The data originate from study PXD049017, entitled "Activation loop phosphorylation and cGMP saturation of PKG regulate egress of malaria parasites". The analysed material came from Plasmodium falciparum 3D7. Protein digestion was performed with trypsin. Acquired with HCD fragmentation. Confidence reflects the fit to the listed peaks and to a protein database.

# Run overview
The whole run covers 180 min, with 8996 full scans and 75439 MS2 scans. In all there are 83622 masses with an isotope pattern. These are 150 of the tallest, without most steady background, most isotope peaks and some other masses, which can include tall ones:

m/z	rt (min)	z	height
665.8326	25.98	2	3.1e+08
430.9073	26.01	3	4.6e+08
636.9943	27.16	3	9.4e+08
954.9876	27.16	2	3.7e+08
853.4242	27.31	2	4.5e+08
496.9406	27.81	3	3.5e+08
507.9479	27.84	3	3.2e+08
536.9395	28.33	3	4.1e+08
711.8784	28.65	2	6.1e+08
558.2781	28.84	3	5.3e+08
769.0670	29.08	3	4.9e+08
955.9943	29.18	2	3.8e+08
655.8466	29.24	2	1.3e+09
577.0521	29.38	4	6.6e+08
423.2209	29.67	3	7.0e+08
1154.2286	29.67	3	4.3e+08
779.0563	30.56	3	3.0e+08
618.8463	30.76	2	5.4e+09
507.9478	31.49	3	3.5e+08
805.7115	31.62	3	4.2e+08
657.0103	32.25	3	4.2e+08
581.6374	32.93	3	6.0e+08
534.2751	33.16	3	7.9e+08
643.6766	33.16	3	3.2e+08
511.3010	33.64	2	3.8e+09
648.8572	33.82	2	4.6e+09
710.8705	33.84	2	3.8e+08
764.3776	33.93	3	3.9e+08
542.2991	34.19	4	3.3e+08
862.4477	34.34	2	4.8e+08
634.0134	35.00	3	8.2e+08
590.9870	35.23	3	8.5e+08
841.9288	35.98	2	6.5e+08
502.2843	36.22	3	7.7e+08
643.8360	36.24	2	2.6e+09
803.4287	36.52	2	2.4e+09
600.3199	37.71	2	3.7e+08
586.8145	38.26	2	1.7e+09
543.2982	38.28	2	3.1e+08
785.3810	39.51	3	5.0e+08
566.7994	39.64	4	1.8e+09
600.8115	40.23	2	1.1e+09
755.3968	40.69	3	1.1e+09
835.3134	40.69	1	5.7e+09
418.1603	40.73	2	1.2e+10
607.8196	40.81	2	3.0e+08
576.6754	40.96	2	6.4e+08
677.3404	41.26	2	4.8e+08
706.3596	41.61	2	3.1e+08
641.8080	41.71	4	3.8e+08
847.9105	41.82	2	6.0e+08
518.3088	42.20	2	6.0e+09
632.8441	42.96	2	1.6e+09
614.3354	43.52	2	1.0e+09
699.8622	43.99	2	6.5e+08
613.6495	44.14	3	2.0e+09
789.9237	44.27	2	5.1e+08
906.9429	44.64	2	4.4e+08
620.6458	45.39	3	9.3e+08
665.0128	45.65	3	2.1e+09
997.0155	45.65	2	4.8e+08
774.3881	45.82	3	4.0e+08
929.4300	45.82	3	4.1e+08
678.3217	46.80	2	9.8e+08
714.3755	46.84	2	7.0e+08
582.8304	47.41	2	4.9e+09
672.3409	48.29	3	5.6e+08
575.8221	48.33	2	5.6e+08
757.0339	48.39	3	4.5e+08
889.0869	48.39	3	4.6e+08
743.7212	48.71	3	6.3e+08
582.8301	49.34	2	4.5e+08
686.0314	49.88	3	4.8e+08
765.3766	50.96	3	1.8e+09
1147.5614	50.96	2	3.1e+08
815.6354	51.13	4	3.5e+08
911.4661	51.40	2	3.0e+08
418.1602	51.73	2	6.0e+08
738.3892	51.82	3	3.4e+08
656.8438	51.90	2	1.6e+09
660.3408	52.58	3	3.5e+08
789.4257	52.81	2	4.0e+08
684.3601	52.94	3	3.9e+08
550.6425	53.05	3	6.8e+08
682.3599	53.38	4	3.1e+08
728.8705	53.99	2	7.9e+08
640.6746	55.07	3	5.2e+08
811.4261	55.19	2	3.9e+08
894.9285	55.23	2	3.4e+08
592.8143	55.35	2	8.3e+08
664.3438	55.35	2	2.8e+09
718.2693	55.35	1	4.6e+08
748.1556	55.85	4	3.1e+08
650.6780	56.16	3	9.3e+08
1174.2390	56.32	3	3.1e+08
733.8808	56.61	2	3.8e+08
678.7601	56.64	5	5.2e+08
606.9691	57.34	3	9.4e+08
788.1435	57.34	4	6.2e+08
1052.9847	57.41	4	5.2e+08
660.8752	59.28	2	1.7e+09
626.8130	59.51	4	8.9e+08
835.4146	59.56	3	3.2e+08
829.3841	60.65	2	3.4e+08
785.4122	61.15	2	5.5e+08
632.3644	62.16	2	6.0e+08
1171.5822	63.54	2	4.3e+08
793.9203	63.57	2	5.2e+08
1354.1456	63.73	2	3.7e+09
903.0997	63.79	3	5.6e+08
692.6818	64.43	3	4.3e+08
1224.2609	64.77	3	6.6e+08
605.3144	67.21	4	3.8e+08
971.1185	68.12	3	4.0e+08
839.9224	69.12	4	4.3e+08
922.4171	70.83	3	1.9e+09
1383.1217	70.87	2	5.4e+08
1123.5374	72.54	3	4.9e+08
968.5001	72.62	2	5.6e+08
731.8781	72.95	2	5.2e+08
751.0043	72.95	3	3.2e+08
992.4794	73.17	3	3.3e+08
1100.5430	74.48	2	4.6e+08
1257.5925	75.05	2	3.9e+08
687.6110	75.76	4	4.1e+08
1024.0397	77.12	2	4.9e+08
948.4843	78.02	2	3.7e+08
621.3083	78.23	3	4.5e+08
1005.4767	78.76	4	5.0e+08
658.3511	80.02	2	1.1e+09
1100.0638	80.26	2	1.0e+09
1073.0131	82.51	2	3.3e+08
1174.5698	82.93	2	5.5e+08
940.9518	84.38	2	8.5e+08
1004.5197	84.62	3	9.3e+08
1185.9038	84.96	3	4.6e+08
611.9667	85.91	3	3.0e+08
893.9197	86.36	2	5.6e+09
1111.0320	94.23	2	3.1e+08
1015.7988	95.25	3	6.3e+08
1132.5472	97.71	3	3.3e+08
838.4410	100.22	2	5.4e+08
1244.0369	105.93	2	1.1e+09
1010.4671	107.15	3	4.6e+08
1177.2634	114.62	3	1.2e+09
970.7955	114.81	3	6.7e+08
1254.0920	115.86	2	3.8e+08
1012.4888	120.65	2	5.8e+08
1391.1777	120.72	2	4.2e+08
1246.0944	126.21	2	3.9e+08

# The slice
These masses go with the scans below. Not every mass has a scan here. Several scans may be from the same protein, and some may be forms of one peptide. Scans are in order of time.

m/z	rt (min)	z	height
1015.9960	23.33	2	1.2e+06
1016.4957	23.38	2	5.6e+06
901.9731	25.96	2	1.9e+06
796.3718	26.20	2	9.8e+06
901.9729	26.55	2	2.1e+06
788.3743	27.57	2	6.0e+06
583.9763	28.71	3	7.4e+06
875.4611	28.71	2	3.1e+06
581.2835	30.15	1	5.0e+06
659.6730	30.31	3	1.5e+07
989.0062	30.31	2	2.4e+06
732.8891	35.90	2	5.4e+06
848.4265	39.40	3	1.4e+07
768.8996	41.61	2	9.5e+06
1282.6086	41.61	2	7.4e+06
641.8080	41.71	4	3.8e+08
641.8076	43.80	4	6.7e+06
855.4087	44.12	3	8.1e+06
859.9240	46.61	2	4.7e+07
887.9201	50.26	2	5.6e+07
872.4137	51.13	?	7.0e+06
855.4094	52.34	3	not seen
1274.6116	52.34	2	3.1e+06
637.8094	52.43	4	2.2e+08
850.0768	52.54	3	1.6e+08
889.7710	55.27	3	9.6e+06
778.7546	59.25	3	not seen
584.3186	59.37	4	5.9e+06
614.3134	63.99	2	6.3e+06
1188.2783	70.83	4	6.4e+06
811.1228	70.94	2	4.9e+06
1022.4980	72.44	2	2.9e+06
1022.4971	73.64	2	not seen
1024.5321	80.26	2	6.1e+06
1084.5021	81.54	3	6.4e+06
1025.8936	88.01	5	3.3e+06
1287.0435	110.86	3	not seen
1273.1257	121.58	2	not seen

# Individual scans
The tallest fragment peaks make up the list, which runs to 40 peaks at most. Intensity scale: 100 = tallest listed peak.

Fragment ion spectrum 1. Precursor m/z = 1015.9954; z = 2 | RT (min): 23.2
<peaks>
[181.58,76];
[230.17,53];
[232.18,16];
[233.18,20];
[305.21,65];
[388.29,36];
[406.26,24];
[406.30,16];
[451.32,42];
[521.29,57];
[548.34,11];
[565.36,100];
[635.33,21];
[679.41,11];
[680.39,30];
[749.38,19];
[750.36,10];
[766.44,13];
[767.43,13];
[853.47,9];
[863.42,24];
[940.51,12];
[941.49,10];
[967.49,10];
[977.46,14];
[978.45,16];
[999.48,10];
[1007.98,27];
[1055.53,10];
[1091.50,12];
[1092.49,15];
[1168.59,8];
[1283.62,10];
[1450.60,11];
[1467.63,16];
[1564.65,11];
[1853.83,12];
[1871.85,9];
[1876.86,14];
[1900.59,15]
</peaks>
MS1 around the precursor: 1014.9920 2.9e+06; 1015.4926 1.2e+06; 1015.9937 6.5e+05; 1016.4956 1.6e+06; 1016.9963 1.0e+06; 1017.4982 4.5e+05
Explained peaks: 451.32 = y1 +K[TMTpro], 565.36 = y2 +N, 679.41 = y3 +N, 766.44 = y4 +S, 853.47 = y5 +S, 940.51 = y6 +S, 1168.59 = y8 +NN, 406.26 = b1 +[TMTpro]-T, 521.29 = b2 +D, 635.33 = b3 +N, 749.38 = b4 +N, 863.42 = b5 +N, 977.46 = b6 +N, 1091.50 = b7 +N, 548.34 = y2-NH3, 305.21 = cleaved tag
Matches: {"[TMTpro]-TDNNNNNSSSNNK[TMTpro]": "very likely"}
Protein: 26S proteasome regulatory subunit RPN1, putative (PF3D7_0205900, O96153)

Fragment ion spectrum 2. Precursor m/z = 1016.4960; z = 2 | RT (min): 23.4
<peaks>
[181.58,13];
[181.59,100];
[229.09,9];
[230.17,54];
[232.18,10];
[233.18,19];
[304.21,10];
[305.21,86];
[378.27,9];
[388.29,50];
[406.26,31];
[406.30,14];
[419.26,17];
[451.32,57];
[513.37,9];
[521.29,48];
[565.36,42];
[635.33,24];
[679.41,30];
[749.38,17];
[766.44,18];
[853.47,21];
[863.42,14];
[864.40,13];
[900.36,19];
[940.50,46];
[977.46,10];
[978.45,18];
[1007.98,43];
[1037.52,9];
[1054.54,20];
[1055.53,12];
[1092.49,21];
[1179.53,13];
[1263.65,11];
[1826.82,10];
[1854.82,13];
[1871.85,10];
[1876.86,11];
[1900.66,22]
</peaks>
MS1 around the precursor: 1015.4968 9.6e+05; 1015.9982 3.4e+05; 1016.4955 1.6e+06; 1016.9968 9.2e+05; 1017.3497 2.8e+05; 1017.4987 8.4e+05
Against scan 1, the neutral mass is about 1.00 Da heavier. Shared peaks include scan 1's b4, b5, y1, y2, y3, y4, y5 and y6. Moved by the same mass: scan 1's b6 to 978.45, b7 to 1092.49.
Explained peaks: 451.32 = y1 +K[TMTpro], 565.36 = y2 +N, 679.41 = y3 +N, 766.44 = y4 +S, 853.47 = y5 +S, 940.50 = y6 +S, 1054.54 = y7 +N, 406.26 = b1 +[TMTpro]-T, 521.29 = b2 +D, 635.33 = b3 +N, 749.38 = b4 +N, 863.42 = b5 +N, 978.45 = b6 +N[Deamidated], 1092.49 = b7 +N, 1179.53 = b8 +S, 1037.52 = y7-NH3, 378.27 = a1, 1007.98 = precursor-NH3^2, 229.09 = int(NN), 305.21 = cleaved tag
Matches: {"[TMTpro]-TDNNNN[Deamidated]NSSSNNK[TMTpro]": "toss-up", "[TMTpro]-TDNNNNN[Deamidated]SSSNNK[TMTpro]": "long shot", "[TMTpro]-TDNNN[Deamidated]NNSSSNNK[TMTpro]": "long shot"}
Protein: 26S proteasome regulatory subunit RPN1, putative (PF3D7_0205900, O96153)

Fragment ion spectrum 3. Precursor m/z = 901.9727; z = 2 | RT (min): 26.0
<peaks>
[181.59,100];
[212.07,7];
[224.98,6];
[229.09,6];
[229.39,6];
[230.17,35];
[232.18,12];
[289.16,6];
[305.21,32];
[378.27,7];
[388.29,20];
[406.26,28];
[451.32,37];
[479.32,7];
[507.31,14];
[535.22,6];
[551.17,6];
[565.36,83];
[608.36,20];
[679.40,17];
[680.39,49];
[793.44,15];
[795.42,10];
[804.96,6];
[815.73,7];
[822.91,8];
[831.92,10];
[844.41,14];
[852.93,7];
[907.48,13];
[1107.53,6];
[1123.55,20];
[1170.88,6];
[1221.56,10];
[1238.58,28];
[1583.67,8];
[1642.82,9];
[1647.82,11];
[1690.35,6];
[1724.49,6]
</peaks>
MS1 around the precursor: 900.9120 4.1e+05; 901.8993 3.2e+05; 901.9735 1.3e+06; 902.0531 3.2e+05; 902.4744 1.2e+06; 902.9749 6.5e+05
Explained peaks: 451.32 = y1 +K[TMTpro], 565.36 = y2 +N, 680.39 = y3 +N[Deamidated], 795.42 = y4 +D, 406.26 = b1 +[TMTpro]-T, 507.31 = b2 +T, 608.36 = b3 +T, 679.40 = b4 +A, 793.44 = b5 +N, 907.48 = b6 +N, 1123.55 = b8 +TD, 1238.58 = b9 +N[Deamidated], 1107.53 = y7-NH3, 1221.56 = b9-NH3, 378.27 = a1, 479.32 = a2, 229.09 = int(NN), 305.21 = cleaved tag
Matches: {"[TMTpro]-TTTANNTDN[Deamidated]NK[TMTpro]": "near certain"}
Protein: 26S proteasome regulatory subunit RPN1, putative (PF3D7_0205900, O96153)

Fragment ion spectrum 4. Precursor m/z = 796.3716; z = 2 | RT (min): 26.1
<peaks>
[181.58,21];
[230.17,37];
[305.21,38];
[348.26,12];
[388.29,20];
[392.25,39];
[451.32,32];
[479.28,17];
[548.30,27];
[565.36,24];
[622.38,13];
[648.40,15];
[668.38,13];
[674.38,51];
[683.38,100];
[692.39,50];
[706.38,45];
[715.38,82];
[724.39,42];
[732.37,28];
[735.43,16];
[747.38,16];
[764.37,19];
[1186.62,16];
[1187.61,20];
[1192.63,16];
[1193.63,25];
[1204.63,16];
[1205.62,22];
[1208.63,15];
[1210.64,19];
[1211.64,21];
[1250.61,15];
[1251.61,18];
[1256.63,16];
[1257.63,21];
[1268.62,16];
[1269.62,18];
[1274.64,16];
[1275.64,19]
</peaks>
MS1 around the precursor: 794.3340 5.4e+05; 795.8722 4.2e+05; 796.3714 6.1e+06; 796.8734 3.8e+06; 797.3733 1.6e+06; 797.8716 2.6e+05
Explained peaks: 451.32 = y1 +K[TMTpro], 565.36 = y2 +N, 392.25 = b1 +[TMTpro]-S, 479.28 = b2 +S, 648.40 = y3-CH4SO, 735.43 = y4-CH4SO, 548.30 = b3-H3PO4, 747.38 = precursor-H3PO4^2, 764.37 = precursor-CH4SO^2, 305.21 = cleaved tag
Matches: {"[TMTpro]-SSS[Phospho]M[Oxidation]SM[Oxidation]NK[TMTpro]": "likely", "[TMTpro]-SSSM[Oxidation]S[Phospho]M[Oxidation]NK[TMTpro]": "long shot"}
Protein: Uncharacterized protein (PF3D7_1308400, C0H5A6)

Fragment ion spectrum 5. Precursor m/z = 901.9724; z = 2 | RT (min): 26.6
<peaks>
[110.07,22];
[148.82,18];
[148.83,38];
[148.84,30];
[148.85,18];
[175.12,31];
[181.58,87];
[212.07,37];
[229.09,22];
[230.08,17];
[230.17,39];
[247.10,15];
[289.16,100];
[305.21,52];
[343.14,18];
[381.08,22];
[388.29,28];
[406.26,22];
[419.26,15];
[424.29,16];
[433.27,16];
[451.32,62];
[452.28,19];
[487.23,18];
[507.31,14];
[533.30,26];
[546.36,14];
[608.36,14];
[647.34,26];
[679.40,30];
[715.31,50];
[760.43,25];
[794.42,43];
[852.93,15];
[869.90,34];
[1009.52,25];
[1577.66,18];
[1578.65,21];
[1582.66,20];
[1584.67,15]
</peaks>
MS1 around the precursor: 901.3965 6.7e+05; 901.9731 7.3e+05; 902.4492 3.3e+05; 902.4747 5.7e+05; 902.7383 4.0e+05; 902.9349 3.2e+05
The same precursor as scan 3. A modification may sit on another residue here, which would move the fragments between the two sites. The peaks in common include that scan's b1, b2, b3, b4 and y1.
Explained peaks: 451.32 = y1 +K[TMTpro], 406.26 = b1 +[TMTpro]-T, 507.31 = b2 +T, 608.36 = b3 +T, 679.40 = b4 +A, 794.42 = b5 +N[Deamidated], 1009.52 = b7 +NT, 305.21 = cleaved tag
Matches: {"[TMTpro]-TTTAN[Deamidated]NTDNNK[TMTpro]": "likely", "[TMTpro]-TTTANN[Deamidated]TDNNK[TMTpro]": "long shot"}
Protein: 26S proteasome regulatory subunit RPN1, putative (PF3D7_0205900, O96153)

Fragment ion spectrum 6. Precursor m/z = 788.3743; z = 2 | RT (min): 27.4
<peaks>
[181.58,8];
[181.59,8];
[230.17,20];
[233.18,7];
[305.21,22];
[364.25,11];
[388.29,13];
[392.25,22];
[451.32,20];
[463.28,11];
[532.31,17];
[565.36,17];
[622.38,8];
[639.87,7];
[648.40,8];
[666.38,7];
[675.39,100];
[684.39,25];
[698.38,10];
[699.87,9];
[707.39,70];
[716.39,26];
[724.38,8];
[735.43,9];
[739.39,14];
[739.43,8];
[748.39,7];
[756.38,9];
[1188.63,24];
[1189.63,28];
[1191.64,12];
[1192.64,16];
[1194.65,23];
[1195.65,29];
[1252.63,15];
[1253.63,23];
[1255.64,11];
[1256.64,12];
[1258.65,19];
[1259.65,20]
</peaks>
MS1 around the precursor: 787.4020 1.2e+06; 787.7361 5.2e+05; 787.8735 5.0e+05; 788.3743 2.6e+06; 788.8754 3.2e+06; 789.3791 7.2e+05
Explained peaks: 451.32 = y1 +K[TMTpro], 565.36 = y2 +N, 392.25 = b1 +[TMTpro]-S, 463.28 = b2 +A, 648.40 = y3-CH4SO, 735.43 = y4-CH4SO, 532.31 = b3-H3PO4, 364.25 = a1, 739.39 = precursor-H3PO4^2, 756.38 = precursor-CH4SO^2, 305.21 = cleaved tag
Matches: {"[TMTpro]-SAS[Phospho]M[Oxidation]SM[Oxidation]NK[TMTpro]": "very likely", "[TMTpro]-SASM[Oxidation]S[Phospho]M[Oxidation]NK[TMTpro]": "long shot"}
Protein: Uncharacterized protein (PF3D7_1308400, C0H5A6)

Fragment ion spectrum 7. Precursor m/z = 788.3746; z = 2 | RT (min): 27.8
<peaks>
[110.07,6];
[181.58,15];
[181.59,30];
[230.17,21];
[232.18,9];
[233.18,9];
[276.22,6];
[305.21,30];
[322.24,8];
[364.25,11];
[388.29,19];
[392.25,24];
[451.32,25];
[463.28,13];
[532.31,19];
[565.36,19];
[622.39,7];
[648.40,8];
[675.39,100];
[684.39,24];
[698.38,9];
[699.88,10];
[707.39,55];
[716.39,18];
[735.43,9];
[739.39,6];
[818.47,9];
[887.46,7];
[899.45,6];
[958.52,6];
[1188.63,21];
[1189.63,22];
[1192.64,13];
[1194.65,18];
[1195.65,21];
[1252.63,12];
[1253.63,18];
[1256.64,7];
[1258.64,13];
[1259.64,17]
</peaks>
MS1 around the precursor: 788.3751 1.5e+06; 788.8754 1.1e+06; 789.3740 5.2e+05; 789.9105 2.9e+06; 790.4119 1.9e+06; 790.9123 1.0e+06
Same precursor as scan 6 and at about the same time. Shared peaks include that scan's b1, b2, y1 and y2.
Explained peaks: 451.32 = y1 +K[TMTpro], 565.36 = y2 +N, 392.25 = b1 +[TMTpro]-S, 463.28 = b2 +A, 648.40 = y3-CH4SO, 735.43 = y4-CH4SO, 532.31 = b3-H3PO4, 364.25 = a1, 739.39 = precursor-H3PO4^2, 305.21 = cleaved tag
Matches: {"[TMTpro]-SAS[Phospho]M[Oxidation]SM[Oxidation]NK[TMTpro]": "very likely", "[TMTpro]-SASM[Oxidation]S[Phospho]M[Oxidation]NK[TMTpro]": "long shot"}
Protein: Uncharacterized protein (PF3D7_1308400, C0H5A6)

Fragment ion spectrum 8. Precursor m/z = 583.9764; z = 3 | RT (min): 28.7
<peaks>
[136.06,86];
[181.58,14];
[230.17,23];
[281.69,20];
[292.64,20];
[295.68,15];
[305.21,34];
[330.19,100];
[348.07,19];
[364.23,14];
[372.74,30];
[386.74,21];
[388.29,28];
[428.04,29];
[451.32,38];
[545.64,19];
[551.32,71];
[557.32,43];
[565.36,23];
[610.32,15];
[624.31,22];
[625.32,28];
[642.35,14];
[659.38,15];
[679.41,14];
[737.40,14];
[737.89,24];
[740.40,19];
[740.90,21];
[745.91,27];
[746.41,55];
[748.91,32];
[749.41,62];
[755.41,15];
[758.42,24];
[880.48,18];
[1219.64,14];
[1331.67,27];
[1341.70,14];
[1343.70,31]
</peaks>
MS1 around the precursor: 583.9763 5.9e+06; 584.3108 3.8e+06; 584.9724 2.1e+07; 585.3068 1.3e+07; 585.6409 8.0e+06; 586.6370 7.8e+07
Explained peaks: 451.32 = y1 +K[TMTpro], 565.36 = y2 +N, 679.41 = y3 +N, 880.48 = y5 +SN, 295.68 = b2^2 +[TMTpro]-RE, 659.38 = b3-H3PO4, 330.19 = b3-H3PO4^2, 386.74 = b4-H3PO4^2, 551.32 = precursor-H3PO4^3, 305.21 = cleaved tag
Matches: {"[TMTpro]-RES[Phospho]ISNNNK[TMTpro]": "near certain"}
Protein: Uncharacterized protein (PF3D7_1308400, C0H5A6)

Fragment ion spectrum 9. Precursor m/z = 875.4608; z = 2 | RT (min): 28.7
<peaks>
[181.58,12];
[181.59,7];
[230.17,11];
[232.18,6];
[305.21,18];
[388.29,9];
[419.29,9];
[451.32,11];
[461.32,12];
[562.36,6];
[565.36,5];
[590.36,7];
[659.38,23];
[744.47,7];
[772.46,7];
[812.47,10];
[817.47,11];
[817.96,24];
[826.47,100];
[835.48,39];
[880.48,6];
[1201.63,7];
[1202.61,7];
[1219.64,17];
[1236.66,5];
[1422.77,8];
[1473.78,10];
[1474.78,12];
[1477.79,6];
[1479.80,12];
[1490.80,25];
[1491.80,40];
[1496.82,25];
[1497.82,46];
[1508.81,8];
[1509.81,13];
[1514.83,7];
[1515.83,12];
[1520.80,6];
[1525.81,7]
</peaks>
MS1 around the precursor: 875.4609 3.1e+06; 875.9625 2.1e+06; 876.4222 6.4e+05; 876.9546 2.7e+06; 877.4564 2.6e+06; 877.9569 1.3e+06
The same neutral mass as scan 8, at another charge and at about the same time. Recurring here: that scan's y1, y2 and y5.
Explained peaks: 451.32 = y1 +K[TMTpro], 565.36 = y2 +N, 880.48 = y5 +SNN, 461.32 = b1 +[TMTpro]-R, 590.36 = b2 +E, 659.38 = b3-H3PO4, 772.46 = b4-H3PO4, 1201.63 = b8-H3PO4, 562.36 = a2, 826.47 = precursor-H3PO4^2, 305.21 = cleaved tag
Matches: {"[TMTpro]-RES[Phospho]ISNNNK[TMTpro]": "near certain"}
Protein: Uncharacterized protein (PF3D7_1308400, C0H5A6)

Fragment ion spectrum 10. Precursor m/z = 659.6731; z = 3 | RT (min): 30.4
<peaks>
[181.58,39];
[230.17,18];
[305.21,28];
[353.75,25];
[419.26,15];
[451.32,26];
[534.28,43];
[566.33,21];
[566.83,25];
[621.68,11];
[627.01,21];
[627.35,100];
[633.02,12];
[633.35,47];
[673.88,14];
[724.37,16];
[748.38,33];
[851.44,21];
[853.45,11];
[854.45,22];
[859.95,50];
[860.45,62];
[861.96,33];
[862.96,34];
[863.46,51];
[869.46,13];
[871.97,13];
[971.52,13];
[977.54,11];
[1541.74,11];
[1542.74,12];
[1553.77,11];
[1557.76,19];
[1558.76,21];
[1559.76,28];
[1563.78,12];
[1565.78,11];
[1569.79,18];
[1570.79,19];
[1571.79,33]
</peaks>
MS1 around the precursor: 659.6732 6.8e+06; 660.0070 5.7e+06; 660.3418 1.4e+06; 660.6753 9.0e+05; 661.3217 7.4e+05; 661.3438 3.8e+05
Explained peaks: 451.32 = y1 +K[TMTpro], 353.75 = y3^2 +VR, 1558.76 = y10, 419.26 = b1 +[TMTpro]-N, 534.28 = b2 +D, 633.35 = b3 +V, 748.38 = b4 +D, 566.33 = y7-H3PO4^2, 1541.74 = y10-NH3, 627.01 = precursor-H3PO4^3, 305.21 = cleaved tag, 566.83 = y7-H3PO4^2 M+1, 1542.74 = y10-NH3 M+1, 1559.76 = y10 M+1
Matches: {"[TMTpro]-NDVDNQNS[Phospho]VRK[TMTpro]": "near certain"}
Protein: Uncharacterized protein (PF3D7_1308400, C0H5A6)

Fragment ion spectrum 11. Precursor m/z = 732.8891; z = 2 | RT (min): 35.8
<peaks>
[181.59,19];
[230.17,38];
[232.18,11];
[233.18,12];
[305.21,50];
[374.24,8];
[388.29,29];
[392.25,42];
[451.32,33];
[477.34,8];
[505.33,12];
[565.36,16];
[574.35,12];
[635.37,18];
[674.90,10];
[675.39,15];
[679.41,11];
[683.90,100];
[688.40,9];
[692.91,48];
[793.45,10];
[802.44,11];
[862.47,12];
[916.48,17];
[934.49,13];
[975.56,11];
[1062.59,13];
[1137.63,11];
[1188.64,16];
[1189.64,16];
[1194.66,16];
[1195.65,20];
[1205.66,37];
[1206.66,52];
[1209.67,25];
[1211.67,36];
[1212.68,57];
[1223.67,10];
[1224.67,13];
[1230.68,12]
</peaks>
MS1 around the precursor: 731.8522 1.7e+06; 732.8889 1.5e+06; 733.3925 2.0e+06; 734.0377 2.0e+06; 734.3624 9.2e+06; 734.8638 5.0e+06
Relative to scan 8, this peptide measures about 285.14 Da lighter. Recurring here: scan 8's y1, y2 and y3.
Explained peaks: 451.32 = y1 +K[TMTpro], 565.36 = y2 +N, 679.41 = y3 +N, 793.45 = y4 +N, 392.25 = b1 +[TMTpro]-S, 505.33 = b2 +I, 862.47 = y5-H3PO4, 975.56 = y6-H3PO4, 574.35 = b3-H3PO4, 688.40 = b4-H3PO4, 802.44 = b5-H3PO4, 916.48 = b6-H3PO4, 477.34 = a2, 683.90 = precursor-H3PO4^2, 305.21 = cleaved tag
Matches: {"[TMTpro]-SIS[Phospho]NNNK[TMTpro]": "very likely"}
Protein: Uncharacterized protein (PF3D7_1308400, C0H5A6)

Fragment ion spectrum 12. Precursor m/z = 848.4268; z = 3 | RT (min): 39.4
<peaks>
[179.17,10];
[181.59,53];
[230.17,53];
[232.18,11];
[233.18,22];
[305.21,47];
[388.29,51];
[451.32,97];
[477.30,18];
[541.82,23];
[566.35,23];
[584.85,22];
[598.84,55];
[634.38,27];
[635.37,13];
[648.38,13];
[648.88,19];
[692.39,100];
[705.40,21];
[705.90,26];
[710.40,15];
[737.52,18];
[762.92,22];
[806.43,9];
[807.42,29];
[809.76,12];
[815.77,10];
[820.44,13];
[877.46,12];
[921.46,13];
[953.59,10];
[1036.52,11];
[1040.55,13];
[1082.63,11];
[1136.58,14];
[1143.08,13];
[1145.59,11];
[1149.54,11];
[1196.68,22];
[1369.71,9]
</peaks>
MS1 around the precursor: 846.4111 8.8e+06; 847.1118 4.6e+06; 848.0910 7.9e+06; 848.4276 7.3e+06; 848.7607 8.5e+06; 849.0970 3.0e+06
Explained peaks: 451.32 = y1 +K[TMTpro], 737.52 = b1 +[TMTpro]-K[TMTpro], 953.59 = b3 +TD, 477.30 = b3^2, 1036.52 = y7-H3PO4, 815.77 = precursor-H3PO4^3, 305.21 = cleaved tag
Matches: {"[TMTpro]-K[TMTpro]TDNNNNNSS[Phospho]SNNK[TMTpro]": "long shot", "[TMTpro]-K[TMTpro]TDNNNNNS[Phospho]SSNNK[TMTpro]": "long shot", "[TMTpro]-K[TMTpro]TDNNNNNSSS[Phospho]NNK[TMTpro]": "long shot"}
Protein: 26S proteasome regulatory subunit RPN1, putative (PF3D7_0205900, O96153), if the peptide is right

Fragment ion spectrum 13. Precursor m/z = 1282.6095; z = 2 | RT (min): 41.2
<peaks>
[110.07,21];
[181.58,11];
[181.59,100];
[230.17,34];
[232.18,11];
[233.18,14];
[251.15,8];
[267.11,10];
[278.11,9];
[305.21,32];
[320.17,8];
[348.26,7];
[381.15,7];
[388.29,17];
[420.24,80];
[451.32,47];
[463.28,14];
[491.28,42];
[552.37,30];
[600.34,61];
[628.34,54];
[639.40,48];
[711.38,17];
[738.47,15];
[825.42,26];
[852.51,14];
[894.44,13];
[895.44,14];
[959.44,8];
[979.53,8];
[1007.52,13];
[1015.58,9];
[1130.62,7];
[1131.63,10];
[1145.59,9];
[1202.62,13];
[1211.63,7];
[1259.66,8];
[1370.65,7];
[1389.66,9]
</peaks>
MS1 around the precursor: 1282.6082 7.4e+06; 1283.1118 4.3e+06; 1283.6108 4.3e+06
Explained peaks: 451.32 = y1 +K[TMTpro], 552.37 = y2 +T, 639.40 = y3 +S, 738.47 = y4 +V, 852.51 = y5 +N, 1015.58 = y6 +Y, 420.24 = b1 +[TMTpro]-D, 491.28 = b2 +A, 628.34 = b3 +H, 711.38 = b4-CH4SO, 825.42 = b5-CH4SO, 463.28 = a2, 600.34 = a3, 251.15 = int(LH), 267.11 = int(HE), 278.11 = int(NY), 381.15 = int(HEN), 110.07 = imm. H, 305.21 = cleaved tag
Matches: {"[TMTpro]-DAHM[Oxidation]NS[Phospho]LHENYNVSTK[TMTpro]": "near certain"}
Protein: Uncharacterized protein (PF3D7_1140400, Q8IHW1)

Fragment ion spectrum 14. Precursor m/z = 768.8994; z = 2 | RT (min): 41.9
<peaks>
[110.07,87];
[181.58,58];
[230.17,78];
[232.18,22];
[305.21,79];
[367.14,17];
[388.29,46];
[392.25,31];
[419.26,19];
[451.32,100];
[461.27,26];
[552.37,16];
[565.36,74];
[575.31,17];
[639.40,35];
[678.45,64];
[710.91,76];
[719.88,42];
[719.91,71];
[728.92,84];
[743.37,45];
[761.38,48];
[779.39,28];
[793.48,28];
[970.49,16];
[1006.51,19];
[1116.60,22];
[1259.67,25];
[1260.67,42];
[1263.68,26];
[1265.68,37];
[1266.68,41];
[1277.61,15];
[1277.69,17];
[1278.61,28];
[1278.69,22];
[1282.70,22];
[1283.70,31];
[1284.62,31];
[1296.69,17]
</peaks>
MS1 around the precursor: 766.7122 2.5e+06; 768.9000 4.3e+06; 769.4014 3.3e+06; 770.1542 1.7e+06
Explained peaks: 451.32 = y1 +K[TMTpro], 565.36 = y2 +N, 678.45 = y3 +I, 793.48 = y4 +D, 392.25 = b1 +[TMTpro]-S, 461.27 = b2-H3PO4, 575.31 = b3-H3PO4, 761.38 = b5-H3PO4, 719.91 = precursor-H3PO4^2, 305.21 = cleaved tag
Matches: {"[TMTpro]-SS[Phospho]NADINK[TMTpro]": "near certain"}
Protein: 26S proteasome regulatory subunit RPN1, putative (PF3D7_0205900, O96153)

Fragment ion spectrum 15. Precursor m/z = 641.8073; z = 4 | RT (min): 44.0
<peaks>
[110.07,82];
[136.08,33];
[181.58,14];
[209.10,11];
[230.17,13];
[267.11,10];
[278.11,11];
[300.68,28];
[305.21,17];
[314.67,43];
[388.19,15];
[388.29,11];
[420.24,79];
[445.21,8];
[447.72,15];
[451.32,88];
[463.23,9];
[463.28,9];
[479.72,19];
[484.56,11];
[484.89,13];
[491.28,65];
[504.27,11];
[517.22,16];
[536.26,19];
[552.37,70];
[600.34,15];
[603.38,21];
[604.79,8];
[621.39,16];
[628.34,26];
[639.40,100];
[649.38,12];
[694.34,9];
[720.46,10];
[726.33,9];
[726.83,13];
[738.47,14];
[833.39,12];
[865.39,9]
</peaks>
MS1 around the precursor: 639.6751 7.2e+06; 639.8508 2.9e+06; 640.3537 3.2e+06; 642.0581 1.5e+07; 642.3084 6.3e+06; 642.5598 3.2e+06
Same neutral mass as scan 13, at another charge, but 3 min later. Recurring here: that scan's b1, b2, b3, y1, y2, y3 and y4.
Explained peaks: 451.32 = y1 +K[TMTpro], 552.37 = y2 +T, 639.40 = y3 +S, 738.47 = y4 +V, 420.24 = b1 +[TMTpro]-D, 491.28 = b2 +A, 628.34 = b3 +H, 314.67 = b3^2, 388.19 = b4^2 +M[Oxidation], 445.21 = b5^2 +N, 517.22 = b10^3, 621.39 = y3-H2O, 720.46 = y4-H2O, 479.72 = b6-H3PO4^2, 536.26 = b7-H3PO4^2, 604.79 = b8-H3PO4^2, 726.33 = b10-H3PO4^2, 463.28 = a2, 600.34 = a3, 209.10 = int(AH), 267.11 = int(HE), 278.11 = int(NY), 110.07 = imm. H, 136.08 = imm. Y, 305.21 = cleaved tag, 726.83 = b10-H3PO4^2 M+1
Matches: {"[TMTpro]-DAHM[Oxidation]NS[Phospho]LHENYNVSTK[TMTpro]": "near certain"}
Protein: Uncharacterized protein (PF3D7_1140400, Q8IHW1)

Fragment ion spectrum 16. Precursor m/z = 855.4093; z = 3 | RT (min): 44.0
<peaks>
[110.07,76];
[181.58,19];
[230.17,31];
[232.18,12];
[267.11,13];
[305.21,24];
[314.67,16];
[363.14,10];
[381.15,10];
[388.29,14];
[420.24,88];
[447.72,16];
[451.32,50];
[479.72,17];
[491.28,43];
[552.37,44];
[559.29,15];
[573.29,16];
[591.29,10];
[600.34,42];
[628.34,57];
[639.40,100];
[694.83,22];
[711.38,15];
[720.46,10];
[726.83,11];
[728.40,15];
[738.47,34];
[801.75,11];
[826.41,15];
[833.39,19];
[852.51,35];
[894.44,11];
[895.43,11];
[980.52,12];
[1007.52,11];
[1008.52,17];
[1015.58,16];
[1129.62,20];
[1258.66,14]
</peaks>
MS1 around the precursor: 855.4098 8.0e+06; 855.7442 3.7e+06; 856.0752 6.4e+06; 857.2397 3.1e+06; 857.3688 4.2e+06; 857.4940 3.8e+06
Same neutral mass as scan 13, in a different charge state, but 3 min later. The peaks in common include scan 13's b2, b3, y1, y2, y3, y4, y5 and y6.
Explained peaks: 451.32 = y1 +K[TMTpro], 552.37 = y2 +T, 639.40 = y3 +S, 738.47 = y4 +V, 852.51 = y5 +N, 1015.58 = y6 +Y, 1129.62 = y7 +N, 1258.66 = y8 +E, 895.43 = y12^2, 420.24 = b1 +[TMTpro]-D, 491.28 = b2 +A, 628.34 = b3 +H, 314.67 = b3^2, 720.46 = y4-H2O, 711.38 = b4-CH4SO, 479.72 = b6-H3PO4^2, 600.34 = a3, 267.11 = int(HE), 363.14 = int(HEN-H2O), 381.15 = int(HEN), 110.07 = imm. H, 305.21 = cleaved tag
Matches: {"[TMTpro]-DAHM[Oxidation]NS[Phospho]LHENYNVSTK[TMTpro]": "near certain"}
Protein: Uncharacterized protein (PF3D7_1140400, Q8IHW1)

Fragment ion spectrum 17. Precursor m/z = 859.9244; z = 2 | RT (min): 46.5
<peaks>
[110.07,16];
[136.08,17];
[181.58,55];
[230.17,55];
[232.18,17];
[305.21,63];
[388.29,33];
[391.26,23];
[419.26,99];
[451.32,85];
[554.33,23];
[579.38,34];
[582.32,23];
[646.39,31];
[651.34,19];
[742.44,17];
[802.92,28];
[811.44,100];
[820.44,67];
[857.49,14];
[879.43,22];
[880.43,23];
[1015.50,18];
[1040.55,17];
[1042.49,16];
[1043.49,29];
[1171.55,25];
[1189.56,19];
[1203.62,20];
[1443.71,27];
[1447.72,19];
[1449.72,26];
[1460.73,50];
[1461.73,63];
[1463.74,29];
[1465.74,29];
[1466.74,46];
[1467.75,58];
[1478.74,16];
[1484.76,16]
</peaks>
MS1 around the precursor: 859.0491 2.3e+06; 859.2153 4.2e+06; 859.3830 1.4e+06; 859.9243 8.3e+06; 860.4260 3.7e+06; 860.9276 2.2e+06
Explained peaks: 451.32 = y1 +K[TMTpro], 579.38 = y2 +Q, 742.44 = y3 +Y, 419.26 = b1 +[TMTpro]-N, 582.32 = b2 +Y, 651.34 = b3-H3PO4, 879.43 = b5-H3PO4, 1042.49 = b6-H3PO4, 391.26 = a1, 554.33 = a2, 136.08 = imm. Y, 305.21 = cleaved tag, 880.43 = b5-H3PO4 M+1
Matches: {"[TMTpro]-NYS[Phospho]NNYQK[TMTpro]": "near certain"}
Protein: Uncharacterized protein (PF3D7_1308400, C0H5A6)

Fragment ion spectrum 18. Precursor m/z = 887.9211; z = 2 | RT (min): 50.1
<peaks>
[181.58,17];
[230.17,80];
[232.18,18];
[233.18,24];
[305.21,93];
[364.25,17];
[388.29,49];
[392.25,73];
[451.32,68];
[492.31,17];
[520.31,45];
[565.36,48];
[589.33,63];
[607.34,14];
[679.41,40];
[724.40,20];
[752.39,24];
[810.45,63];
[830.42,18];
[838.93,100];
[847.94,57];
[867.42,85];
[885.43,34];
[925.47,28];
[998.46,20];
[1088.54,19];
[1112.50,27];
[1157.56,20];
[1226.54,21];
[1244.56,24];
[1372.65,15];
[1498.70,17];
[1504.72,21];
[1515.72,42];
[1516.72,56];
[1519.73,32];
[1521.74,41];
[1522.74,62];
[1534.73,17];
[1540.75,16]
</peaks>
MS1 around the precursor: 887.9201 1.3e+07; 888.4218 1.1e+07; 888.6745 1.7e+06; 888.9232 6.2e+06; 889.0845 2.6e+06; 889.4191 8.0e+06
Explained peaks: 451.32 = y1 +K[TMTpro], 565.36 = y2 +N, 679.41 = y3 +N, 810.45 = y4 +M, 925.47 = y5 +D, 1088.54 = y6 +Y, 392.25 = b1 +[TMTpro]-S, 520.31 = b2 +Q, 1157.56 = y7-H3PO4, 589.33 = b3-H3PO4, 752.39 = b4-H3PO4, 867.42 = b5-H3PO4, 998.46 = b6-H3PO4, 1112.50 = b7-H3PO4, 1226.54 = b8-H3PO4, 364.25 = a1, 492.31 = a2, 838.93 = precursor-H3PO4^2, 305.21 = cleaved tag
Matches: {"[TMTpro]-SQS[Phospho]YDMNNK[TMTpro]": "near certain"}
Protein: Uncharacterized protein (PF3D7_1308400, C0H5A6)

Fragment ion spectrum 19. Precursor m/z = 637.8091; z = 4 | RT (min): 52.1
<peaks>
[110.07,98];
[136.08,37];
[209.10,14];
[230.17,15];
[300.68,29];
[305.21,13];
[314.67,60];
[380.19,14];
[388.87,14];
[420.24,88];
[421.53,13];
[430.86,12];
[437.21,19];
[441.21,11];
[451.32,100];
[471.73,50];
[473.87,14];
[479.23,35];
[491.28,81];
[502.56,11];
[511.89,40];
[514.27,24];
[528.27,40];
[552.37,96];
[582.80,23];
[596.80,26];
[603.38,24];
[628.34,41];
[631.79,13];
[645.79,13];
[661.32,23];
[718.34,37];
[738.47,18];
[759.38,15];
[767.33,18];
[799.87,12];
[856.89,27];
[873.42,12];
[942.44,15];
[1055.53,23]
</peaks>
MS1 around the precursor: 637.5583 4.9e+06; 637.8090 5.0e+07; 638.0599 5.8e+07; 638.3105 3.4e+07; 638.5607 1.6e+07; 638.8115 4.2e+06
Against scan 15, the neutral mass is about 15.99 Da lighter. Recurring here: that scan's b1, b2, b3, b3^2, y1, y2 and y4. Shifted by that mass, divided by the ion's charge: that scan's b4^2 to 380.19, b5^2 to 437.21, b10^3 to 511.89.
Explained peaks: 451.32 = y1 +K[TMTpro], 552.37 = y2 +T, 738.47 = y4 +VS, 420.24 = b1 +[TMTpro]-D, 491.28 = b2 +A, 628.34 = b3 +H, 314.67 = b3^2, 759.38 = b4 +M, 380.19 = b4^2, 873.42 = b5 +N, 437.21 = b5^2, 645.79 = b8^2 +S[Phospho]LH, 430.86 = b8^3, 473.87 = b9^3 +E, 767.33 = b10^2 +N, 511.89 = b10^3, 942.44 = b6-H3PO4, 471.73 = b6-H3PO4^2, 1055.53 = b7-H3PO4, 528.27 = b7-H3PO4^2, 596.80 = b8-H3PO4^2, 661.32 = b9-H3PO4^2, 718.34 = b10-H3PO4^2, 799.87 = b11-H3PO4^2, 856.89 = b12-H3PO4^2, 209.10 = int(AH), 110.07 = imm. H, 136.08 = imm. Y, 305.21 = cleaved tag
Matches: {"[TMTpro]-DAHMNS[Phospho]LHENYNVSTK[TMTpro]": "near certain"}
Protein: Uncharacterized protein (PF3D7_1140400, Q8IHW1)

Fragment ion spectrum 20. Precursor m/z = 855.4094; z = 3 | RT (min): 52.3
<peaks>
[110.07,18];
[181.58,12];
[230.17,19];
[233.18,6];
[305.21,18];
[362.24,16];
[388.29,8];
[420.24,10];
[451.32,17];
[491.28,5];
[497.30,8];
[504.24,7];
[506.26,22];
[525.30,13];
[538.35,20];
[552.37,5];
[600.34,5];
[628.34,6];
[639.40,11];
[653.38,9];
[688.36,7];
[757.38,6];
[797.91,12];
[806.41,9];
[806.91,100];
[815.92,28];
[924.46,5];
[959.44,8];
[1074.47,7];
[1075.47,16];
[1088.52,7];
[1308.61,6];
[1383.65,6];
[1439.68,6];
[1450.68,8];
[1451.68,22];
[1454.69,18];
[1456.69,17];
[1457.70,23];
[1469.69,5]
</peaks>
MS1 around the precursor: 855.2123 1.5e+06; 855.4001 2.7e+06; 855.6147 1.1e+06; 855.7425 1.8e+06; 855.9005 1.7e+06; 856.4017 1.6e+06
Same precursor as scan 16, but 8 min later. A modification may sit on another residue here, which would move the fragments between the two sites. Recurring here: that scan's b1, b2, b3, y1, y2 and y3.
Explained peaks: 451.32 = y1 +K[TMTpro], 552.37 = y2 +T, 639.40 = y3 +S, 420.24 = b1 +[TMTpro]-D, 491.28 = b2 +A, 628.34 = b3 +H, 1469.69 = b10, 600.34 = a3, 110.07 = imm. H, 305.21 = cleaved tag
Matches: {"[TMTpro]-DAHM[Oxidation]NSLHENY[Phospho]NVSTK[TMTpro]": "toss-up", "[TMTpro]-DAHM[Oxidation]NS[Phospho]LHENYNVSTK[TMTpro]": "long shot"}
Protein: Uncharacterized protein (PF3D7_1140400, Q8IHW1)

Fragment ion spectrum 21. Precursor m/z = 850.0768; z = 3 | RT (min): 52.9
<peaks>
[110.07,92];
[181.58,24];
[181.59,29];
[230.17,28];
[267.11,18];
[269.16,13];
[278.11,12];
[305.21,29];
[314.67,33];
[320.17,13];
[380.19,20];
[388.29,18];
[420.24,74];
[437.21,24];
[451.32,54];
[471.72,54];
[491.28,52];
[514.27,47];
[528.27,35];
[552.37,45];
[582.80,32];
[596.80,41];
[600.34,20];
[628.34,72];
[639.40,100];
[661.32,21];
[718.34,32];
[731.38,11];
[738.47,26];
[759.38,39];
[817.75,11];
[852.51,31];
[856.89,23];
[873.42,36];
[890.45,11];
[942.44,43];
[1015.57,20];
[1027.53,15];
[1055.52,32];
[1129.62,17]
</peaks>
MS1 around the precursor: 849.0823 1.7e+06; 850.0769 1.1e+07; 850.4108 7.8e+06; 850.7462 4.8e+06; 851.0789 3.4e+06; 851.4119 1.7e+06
The same neutral mass as scan 19, at another charge. The peaks in common include that scan's b3^2, b4, b4^2, b5, b5^2, y1, y2 and y4.
Explained peaks: 451.32 = y1 +K[TMTpro], 552.37 = y2 +T, 639.40 = y3 +S, 738.47 = y4 +V, 852.51 = y5 +N, 1015.57 = y6 +Y, 1129.62 = y7 +N, 420.24 = b1 +[TMTpro]-D, 491.28 = b2 +A, 628.34 = b3 +H, 314.67 = b3^2, 759.38 = b4 +M, 380.19 = b4^2, 873.42 = b5 +N, 437.21 = b5^2, 942.44 = b6-H3PO4, 471.72 = b6-H3PO4^2, 1055.52 = b7-H3PO4, 528.27 = b7-H3PO4^2, 596.80 = b8-H3PO4^2, 661.32 = b9-H3PO4^2, 718.34 = b10-H3PO4^2, 856.89 = b12-H3PO4^2, 600.34 = a3, 731.38 = a4, 267.11 = int(HE), 278.11 = int(NY), 110.07 = imm. H, 305.21 = cleaved tag
Matches: {"[TMTpro]-DAHMNS[Phospho]LHENYNVSTK[TMTpro]": "near certain"}
Protein: Uncharacterized protein (PF3D7_1140400, Q8IHW1)

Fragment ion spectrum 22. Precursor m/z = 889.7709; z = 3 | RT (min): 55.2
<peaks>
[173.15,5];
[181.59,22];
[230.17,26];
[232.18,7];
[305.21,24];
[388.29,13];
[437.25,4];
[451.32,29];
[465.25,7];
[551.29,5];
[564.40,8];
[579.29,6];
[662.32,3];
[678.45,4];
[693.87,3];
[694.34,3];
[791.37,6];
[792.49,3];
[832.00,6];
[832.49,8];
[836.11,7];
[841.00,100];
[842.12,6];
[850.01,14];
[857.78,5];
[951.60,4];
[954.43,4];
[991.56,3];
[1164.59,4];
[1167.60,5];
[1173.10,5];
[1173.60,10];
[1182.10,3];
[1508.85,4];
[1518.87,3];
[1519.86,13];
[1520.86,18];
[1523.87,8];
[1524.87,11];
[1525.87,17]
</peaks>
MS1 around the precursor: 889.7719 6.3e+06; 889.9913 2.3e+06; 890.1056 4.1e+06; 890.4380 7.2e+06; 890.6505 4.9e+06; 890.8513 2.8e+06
Explained peaks: 451.32 = y1 +K[TMTpro], 564.40 = y2 +I, 678.45 = y3 +N, 792.49 = y4 +N, 465.25 = b1 +[TMTpro]-C[Carbamidomethyl], 579.29 = b2 +N, 662.32 = b3-CH4SO, 791.37 = b4-CH4SO, 954.43 = b5-CH4SO, 437.25 = a1, 551.29 = a2, 305.21 = cleaved tag
Matches: {"[TMTpro]-C[Carbamidomethyl]NM[Oxidation]EYK[TMTpro]EES[Phospho]NNIK[TMTpro]": "toss-up", "[TMTpro]-C[Carbamidomethyl]NM[Oxidation]EY[Phospho]K[TMTpro]EESNNIK[TMTpro]": "long shot"}
Protein: Uncharacterized protein (PF3D7_1308400, C0H5A6)

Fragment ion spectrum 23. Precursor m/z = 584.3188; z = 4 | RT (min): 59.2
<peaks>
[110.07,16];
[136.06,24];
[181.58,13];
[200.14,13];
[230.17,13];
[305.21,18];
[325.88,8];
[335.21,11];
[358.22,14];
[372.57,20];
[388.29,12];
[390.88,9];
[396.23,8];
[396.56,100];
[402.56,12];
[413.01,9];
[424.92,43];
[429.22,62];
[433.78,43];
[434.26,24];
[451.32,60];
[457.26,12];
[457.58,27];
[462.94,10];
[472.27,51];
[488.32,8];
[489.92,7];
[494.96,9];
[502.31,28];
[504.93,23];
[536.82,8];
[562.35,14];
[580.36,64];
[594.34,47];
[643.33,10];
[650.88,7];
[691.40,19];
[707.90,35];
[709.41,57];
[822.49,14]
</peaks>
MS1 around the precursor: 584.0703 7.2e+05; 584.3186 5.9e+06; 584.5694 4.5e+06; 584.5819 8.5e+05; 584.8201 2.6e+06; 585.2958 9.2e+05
Explained peaks: 451.32 = y1 +K[TMTpro], 580.36 = y2 +E, 709.41 = y3 +E, 822.49 = y4 +I, 434.26 = b1 +[TMTpro]-E, 433.78 = b2^2 +K[TMTpro], 502.31 = b3^2 +H, 335.21 = b3^3, 390.88 = b4^3 +S[Phospho], 643.33 = b5^2 +D, 429.22 = b5^3, 504.93 = b7^3 +IN, 562.35 = y2-H2O, 691.40 = y3-H2O, 536.82 = b4-H3PO4^2, 594.34 = b5-H3PO4^2, 650.88 = b6-H3PO4^2, 707.90 = b7-H3PO4^2, 110.07 = imm. H, 305.21 = cleaved tag
Matches: {"[TMTpro]-EK[TMTpro]HS[Phospho]DINIEEK[TMTpro]": "near certain"}
Protein: Uncharacterized protein (PF3D7_1308400, C0H5A6)

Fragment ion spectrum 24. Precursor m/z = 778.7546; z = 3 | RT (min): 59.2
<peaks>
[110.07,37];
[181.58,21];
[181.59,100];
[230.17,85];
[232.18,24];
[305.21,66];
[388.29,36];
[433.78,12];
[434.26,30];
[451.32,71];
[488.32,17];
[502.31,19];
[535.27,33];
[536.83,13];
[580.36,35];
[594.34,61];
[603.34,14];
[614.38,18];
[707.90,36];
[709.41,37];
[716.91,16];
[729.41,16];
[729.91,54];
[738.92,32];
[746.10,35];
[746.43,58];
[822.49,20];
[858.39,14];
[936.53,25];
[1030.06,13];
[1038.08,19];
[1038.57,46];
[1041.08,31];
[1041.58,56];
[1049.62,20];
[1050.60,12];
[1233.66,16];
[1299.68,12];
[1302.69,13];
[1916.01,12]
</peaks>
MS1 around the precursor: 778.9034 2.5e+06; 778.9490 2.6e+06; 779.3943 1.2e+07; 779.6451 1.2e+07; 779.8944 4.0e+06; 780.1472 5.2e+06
The same neutral mass as scan 23, in a different charge state and at about the same time. The peaks in common include scan 23's b1, b2^2, b3^2, y1, y2, y3 and y4.
Explained peaks: 451.32 = y1 +K[TMTpro], 580.36 = y2 +E, 709.41 = y3 +E, 822.49 = y4 +I, 936.53 = y5 +N, 1049.62 = y6 +I, 434.26 = b1 +[TMTpro]-E, 433.78 = b2^2 +K[TMTpro], 502.31 = b3^2 +H, 1233.66 = y8-H3PO4, 536.83 = b4-H3PO4^2, 594.34 = b5-H3PO4^2, 707.90 = b7-H3PO4^2, 746.10 = precursor-H3PO4^3, 110.07 = imm. H, 305.21 = cleaved tag, 746.43 = precursor-H3PO4^3 M+1
Matches: {"[TMTpro]-EK[TMTpro]HS[Phospho]DINIEEK[TMTpro]": "near certain"}
Protein: Uncharacterized protein (PF3D7_1308400, C0H5A6)

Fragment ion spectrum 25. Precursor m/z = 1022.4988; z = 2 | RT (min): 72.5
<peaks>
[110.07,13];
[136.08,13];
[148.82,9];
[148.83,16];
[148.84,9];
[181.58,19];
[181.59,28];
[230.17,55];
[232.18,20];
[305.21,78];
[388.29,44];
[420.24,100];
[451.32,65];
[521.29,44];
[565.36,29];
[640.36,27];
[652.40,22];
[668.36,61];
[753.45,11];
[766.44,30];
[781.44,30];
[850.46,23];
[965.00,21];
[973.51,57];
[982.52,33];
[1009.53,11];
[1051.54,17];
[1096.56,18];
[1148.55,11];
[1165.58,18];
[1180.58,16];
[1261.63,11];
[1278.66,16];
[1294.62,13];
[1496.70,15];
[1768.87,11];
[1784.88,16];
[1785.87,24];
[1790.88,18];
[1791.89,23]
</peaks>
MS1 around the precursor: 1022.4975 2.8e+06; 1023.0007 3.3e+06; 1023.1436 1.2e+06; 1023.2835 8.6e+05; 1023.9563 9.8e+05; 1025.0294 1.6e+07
Explained peaks: 451.32 = y1 +K[TMTpro], 565.36 = y2 +N, 652.40 = y3 +S, 766.44 = y4 +N, 1009.53 = y6 +NE, 1096.56 = y7 +S, 420.24 = b1 +[TMTpro]-D, 521.29 = b2 +T, 668.36 = b3 +F, 781.44 = b4 +L, 1165.58 = y8-H3PO4, 1278.66 = y9-H3PO4, 850.46 = b5-H3PO4, 1051.54 = b7-H3PO4, 1180.58 = b8-H3PO4, 1294.62 = b9-H3PO4, 640.36 = a3, 753.45 = a4, 973.51 = precursor-H3PO4^2, 305.21 = cleaved tag
Matches: {"[TMTpro]-DTFLS[Phospho]SNENSNK[TMTpro]": "very likely"}
Protein: Uncharacterized protein (PF3D7_1308400, C0H5A6)

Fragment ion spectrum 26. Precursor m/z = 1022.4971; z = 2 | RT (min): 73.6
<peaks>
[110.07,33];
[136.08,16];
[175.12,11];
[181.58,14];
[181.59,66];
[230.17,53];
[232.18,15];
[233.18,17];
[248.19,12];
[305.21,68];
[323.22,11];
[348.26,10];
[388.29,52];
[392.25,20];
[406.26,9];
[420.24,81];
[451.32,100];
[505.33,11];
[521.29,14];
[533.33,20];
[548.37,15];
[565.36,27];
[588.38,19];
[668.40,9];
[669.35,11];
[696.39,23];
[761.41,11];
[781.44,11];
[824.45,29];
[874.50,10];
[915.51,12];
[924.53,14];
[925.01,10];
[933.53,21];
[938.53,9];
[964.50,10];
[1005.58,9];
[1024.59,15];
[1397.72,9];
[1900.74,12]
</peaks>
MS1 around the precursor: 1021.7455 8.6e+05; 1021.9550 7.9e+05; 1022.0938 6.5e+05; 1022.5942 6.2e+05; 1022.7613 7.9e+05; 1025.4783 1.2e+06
The same precursor as scan 25. Shared peaks include scan 25's b1, b2, b4, y1 and y2.
Explained peaks: 451.32 = y1 +K[TMTpro], 565.36 = y2 +N, 420.24 = b1 +[TMTpro]-D, 521.29 = b2 +T, 781.44 = b4 +FL, 392.25 = a1, 305.21 = cleaved tag
Matches: {"[TMTpro]-DTFLS[Phospho]SNENSNK[TMTpro]": "toss-up", "[TMTpro]-DTFLSS[Phospho]NENSNK[TMTpro]": "long shot", "[TMTpro]-DTFLSSNENS[Phospho]NK[TMTpro]": "long shot"}
Protein: Uncharacterized protein (PF3D7_1308400, C0H5A6)

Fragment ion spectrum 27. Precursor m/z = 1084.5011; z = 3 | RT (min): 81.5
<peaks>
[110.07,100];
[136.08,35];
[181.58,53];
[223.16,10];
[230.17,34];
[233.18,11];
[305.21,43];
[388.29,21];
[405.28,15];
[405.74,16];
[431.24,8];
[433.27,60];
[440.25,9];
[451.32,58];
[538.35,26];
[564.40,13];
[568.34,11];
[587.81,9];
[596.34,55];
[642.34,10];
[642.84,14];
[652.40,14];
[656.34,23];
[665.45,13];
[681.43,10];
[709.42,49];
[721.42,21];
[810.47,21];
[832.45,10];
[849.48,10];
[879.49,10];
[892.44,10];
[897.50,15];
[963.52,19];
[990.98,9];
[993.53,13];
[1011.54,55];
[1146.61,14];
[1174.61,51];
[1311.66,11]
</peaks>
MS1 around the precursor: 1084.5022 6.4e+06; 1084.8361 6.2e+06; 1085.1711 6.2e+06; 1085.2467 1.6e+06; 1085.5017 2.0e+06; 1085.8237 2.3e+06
Explained peaks: 451.32 = y1 +K[TMTpro], 538.35 = y2 +S, 652.40 = y3 +N, 433.27 = b1 +[TMTpro]-Q, 596.34 = b2 +Y, 709.42 = b3 +I, 810.47 = b4 +T, 897.50 = b5 +S, 1011.54 = b6 +N, 1174.61 = b7 +Y, 1311.66 = b8 +H, 656.34 = b8^2, 721.42 = y4-H3PO4, 849.48 = y5-H3PO4, 963.52 = y6-H3PO4, 879.49 = b5-H2O, 993.53 = b6-H2O, 405.28 = a1, 568.34 = a2, 681.43 = a3, 1146.61 = a7, 110.07 = imm. H, 136.08 = imm. Y, 305.21 = cleaved tag
Matches: {"[TMTpro]-QYITSNYHINEDQS[Phospho]INQS[Phospho]NSK[TMTpro]": "near certain"}
Protein: Uncharacterized protein (PF3D7_1308400, C0H5A6)

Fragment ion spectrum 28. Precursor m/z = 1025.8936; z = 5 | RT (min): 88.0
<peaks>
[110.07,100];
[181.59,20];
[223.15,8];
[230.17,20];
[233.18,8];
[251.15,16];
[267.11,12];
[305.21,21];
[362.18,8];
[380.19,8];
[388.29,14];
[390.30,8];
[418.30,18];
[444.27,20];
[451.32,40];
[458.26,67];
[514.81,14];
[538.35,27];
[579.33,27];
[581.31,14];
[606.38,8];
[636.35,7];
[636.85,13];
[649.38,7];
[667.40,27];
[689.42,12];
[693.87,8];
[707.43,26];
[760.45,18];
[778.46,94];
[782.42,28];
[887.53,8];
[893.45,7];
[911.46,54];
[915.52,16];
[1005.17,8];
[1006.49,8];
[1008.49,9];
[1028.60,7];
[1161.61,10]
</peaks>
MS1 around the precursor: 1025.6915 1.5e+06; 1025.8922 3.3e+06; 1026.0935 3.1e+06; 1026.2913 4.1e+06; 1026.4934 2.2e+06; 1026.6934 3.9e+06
Explained peaks: none
Matches: no peptide assigned

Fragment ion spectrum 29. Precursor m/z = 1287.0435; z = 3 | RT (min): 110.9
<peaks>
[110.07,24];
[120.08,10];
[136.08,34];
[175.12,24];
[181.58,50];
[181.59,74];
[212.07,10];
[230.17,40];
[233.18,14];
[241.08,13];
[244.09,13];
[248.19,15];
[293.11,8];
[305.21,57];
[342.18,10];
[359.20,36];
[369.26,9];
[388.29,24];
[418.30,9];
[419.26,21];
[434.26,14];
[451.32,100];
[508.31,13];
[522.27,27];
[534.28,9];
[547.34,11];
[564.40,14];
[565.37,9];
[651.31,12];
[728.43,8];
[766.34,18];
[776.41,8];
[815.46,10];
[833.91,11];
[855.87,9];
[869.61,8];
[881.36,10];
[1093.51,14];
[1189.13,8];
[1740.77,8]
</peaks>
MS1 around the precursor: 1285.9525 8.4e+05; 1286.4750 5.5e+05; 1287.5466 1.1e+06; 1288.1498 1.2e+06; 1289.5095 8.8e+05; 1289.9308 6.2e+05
Explained peaks: none
Matches: unidentified

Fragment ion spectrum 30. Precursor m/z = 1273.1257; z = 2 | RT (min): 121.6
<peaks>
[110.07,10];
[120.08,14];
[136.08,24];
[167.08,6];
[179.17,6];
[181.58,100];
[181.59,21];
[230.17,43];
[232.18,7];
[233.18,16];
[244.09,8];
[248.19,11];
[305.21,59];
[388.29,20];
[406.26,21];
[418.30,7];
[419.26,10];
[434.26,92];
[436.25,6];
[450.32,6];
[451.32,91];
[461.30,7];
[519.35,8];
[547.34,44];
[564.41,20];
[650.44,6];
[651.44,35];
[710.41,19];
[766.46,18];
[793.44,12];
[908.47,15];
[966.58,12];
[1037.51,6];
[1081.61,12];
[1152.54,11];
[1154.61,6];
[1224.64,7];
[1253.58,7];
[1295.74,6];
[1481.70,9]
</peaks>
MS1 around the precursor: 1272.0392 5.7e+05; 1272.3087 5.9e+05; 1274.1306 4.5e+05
Explained peaks: 451.32 = y1 +K[TMTpro], 564.41 = y2 +L, 651.44 = y3 +S, 766.46 = y4 +D, 966.58 = y6 +SI, 1081.61 = y7 +D, 1295.74 = y9 +TI, 434.26 = b1 +[TMTpro]-E, 547.34 = b2 +I, 710.41 = b3 +Y, 793.44 = b4-H3PO4, 908.47 = b5-H3PO4, 1037.51 = b6-H3PO4, 1152.54 = b7-H3PO4, 1253.58 = b8-H3PO4, 1481.70 = b10-H3PO4, 406.26 = a1, 519.35 = a2, 136.08 = imm. Y, 305.21 = cleaved tag
Matches: {"[TMTpro]-EIYT[Phospho]DEDTIDSIDSLK[TMTpro]": "near certain"}
Protein: Uncharacterized protein (PF3D7_1308400, C0H5A6)

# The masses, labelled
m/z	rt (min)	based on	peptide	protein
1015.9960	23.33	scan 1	[TMTpro]-TDNNNNNSSSNNK[TMTpro]	26S proteasome regulatory subunit RPN1, putative (O96153)
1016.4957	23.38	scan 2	[TMTpro]-TDNNNN[Deamidated]NSSSNNK[TMTpro] (site uncertain)	26S proteasome regulatory subunit RPN1, putative (O96153)
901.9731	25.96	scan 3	[TMTpro]-TTTANNTDN[Deamidated]NK[TMTpro]	26S proteasome regulatory subunit RPN1, putative (O96153)
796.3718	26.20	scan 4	[TMTpro]-SSS[Phospho]M[Oxidation]SM[Oxidation]NK[TMTpro] (site uncertain)	Uncharacterized protein (C0H5A6)
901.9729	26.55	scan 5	[TMTpro]-TTTAN[Deamidated]NTDNNK[TMTpro] (site uncertain)	26S proteasome regulatory subunit RPN1, putative (O96153)
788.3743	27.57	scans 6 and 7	[TMTpro]-SAS[Phospho]M[Oxidation]SM[Oxidation]NK[TMTpro] (site uncertain)	Uncharacterized protein (C0H5A6)
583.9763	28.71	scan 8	[TMTpro]-RES[Phospho]ISNNNK[TMTpro]	Uncharacterized protein (C0H5A6)
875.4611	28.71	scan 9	[TMTpro]-RES[Phospho]ISNNNK[TMTpro]	Uncharacterized protein (C0H5A6)
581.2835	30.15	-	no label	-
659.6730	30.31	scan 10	[TMTpro]-NDVDNQNS[Phospho]VRK[TMTpro]	Uncharacterized protein (C0H5A6)
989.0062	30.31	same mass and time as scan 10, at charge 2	[TMTpro]-NDVDNQNS[Phospho]VRK[TMTpro]	Uncharacterized protein (C0H5A6)
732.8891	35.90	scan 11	[TMTpro]-SIS[Phospho]NNNK[TMTpro]	Uncharacterized protein (C0H5A6)
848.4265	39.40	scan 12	[TMTpro]-K[TMTpro]TDNNNNNSS[Phospho]SNNK[TMTpro] (only a guess)	26S proteasome regulatory subunit RPN1, putative (O96153), if the peptide is right
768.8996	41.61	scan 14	[TMTpro]-SS[Phospho]NADINK[TMTpro]	26S proteasome regulatory subunit RPN1, putative (O96153)
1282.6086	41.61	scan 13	[TMTpro]-DAHM[Oxidation]NS[Phospho]LHENYNVSTK[TMTpro]	Uncharacterized protein (Q8IHW1)
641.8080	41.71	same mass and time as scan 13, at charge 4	[TMTpro]-DAHM[Oxidation]NS[Phospho]LHENYNVSTK[TMTpro]	Uncharacterized protein (Q8IHW1)
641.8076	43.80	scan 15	[TMTpro]-DAHM[Oxidation]NS[Phospho]LHENYNVSTK[TMTpro]	Uncharacterized protein (Q8IHW1)
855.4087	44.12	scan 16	[TMTpro]-DAHM[Oxidation]NS[Phospho]LHENYNVSTK[TMTpro]	Uncharacterized protein (Q8IHW1)
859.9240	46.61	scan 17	[TMTpro]-NYS[Phospho]NNYQK[TMTpro]	Uncharacterized protein (C0H5A6)
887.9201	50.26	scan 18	[TMTpro]-SQS[Phospho]YDMNNK[TMTpro]	Uncharacterized protein (C0H5A6)
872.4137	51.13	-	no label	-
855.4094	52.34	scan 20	[TMTpro]-DAHM[Oxidation]NSLHENY[Phospho]NVSTK[TMTpro] (site uncertain)	Uncharacterized protein (Q8IHW1)
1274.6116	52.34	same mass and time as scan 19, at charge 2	[TMTpro]-DAHMNS[Phospho]LHENYNVSTK[TMTpro]	Uncharacterized protein (Q8IHW1)
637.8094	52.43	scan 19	[TMTpro]-DAHMNS[Phospho]LHENYNVSTK[TMTpro]	Uncharacterized protein (Q8IHW1)
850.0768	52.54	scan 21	[TMTpro]-DAHMNS[Phospho]LHENYNVSTK[TMTpro]	Uncharacterized protein (Q8IHW1)
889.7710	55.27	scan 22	[TMTpro]-C[Carbamidomethyl]NM[Oxidation]EYK[TMTpro]EES[Phospho]NNIK[TMTpro] (site uncertain)	Uncharacterized protein (C0H5A6)
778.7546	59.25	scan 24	[TMTpro]-EK[TMTpro]HS[Phospho]DINIEEK[TMTpro]	Uncharacterized protein (C0H5A6)
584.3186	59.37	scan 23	[TMTpro]-EK[TMTpro]HS[Phospho]DINIEEK[TMTpro]	Uncharacterized protein (C0H5A6)
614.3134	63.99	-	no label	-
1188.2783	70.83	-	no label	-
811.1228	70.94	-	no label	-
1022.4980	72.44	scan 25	[TMTpro]-DTFLS[Phospho]SNENSNK[TMTpro]	Uncharacterized protein (C0H5A6)
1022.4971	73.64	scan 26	[TMTpro]-DTFLS[Phospho]SNENSNK[TMTpro] (site uncertain)	Uncharacterized protein (C0H5A6)
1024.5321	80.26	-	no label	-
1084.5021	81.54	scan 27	[TMTpro]-QYITSNYHINEDQS[Phospho]INQS[Phospho]NSK[TMTpro]	Uncharacterized protein (C0H5A6)
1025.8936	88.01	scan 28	no label	-
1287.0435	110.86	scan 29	no label	-
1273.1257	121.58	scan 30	[TMTpro]-EIYT[Phospho]DEDTIDSIDSLK[TMTpro]	Uncharacterized protein (C0H5A6)

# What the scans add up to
- Scans 1, 2, 3, 5 and 14: 3 peptides of 26S proteasome regulatory subunit RPN1, putative (PF3D7_0205900, O96153). These scans cover residues 642-660 and 670-682 of its 966 residues. Scan 12 may belong here too.
- Scans 4, 6, 7, 8, 9, 10, 11, 17, 18, 22, 23, 24, 25, 26, 27 and 30: 12 peptides of Uncharacterized protein (PF3D7_1308400, C0H5A6). These scans cover residues 701-709, 751-766, 861-871, 920-927, 1210-1230, 1647-1655, 3019-3029, 4572-4584, 4601-4616 and 4899-4910 of its 6147 residues.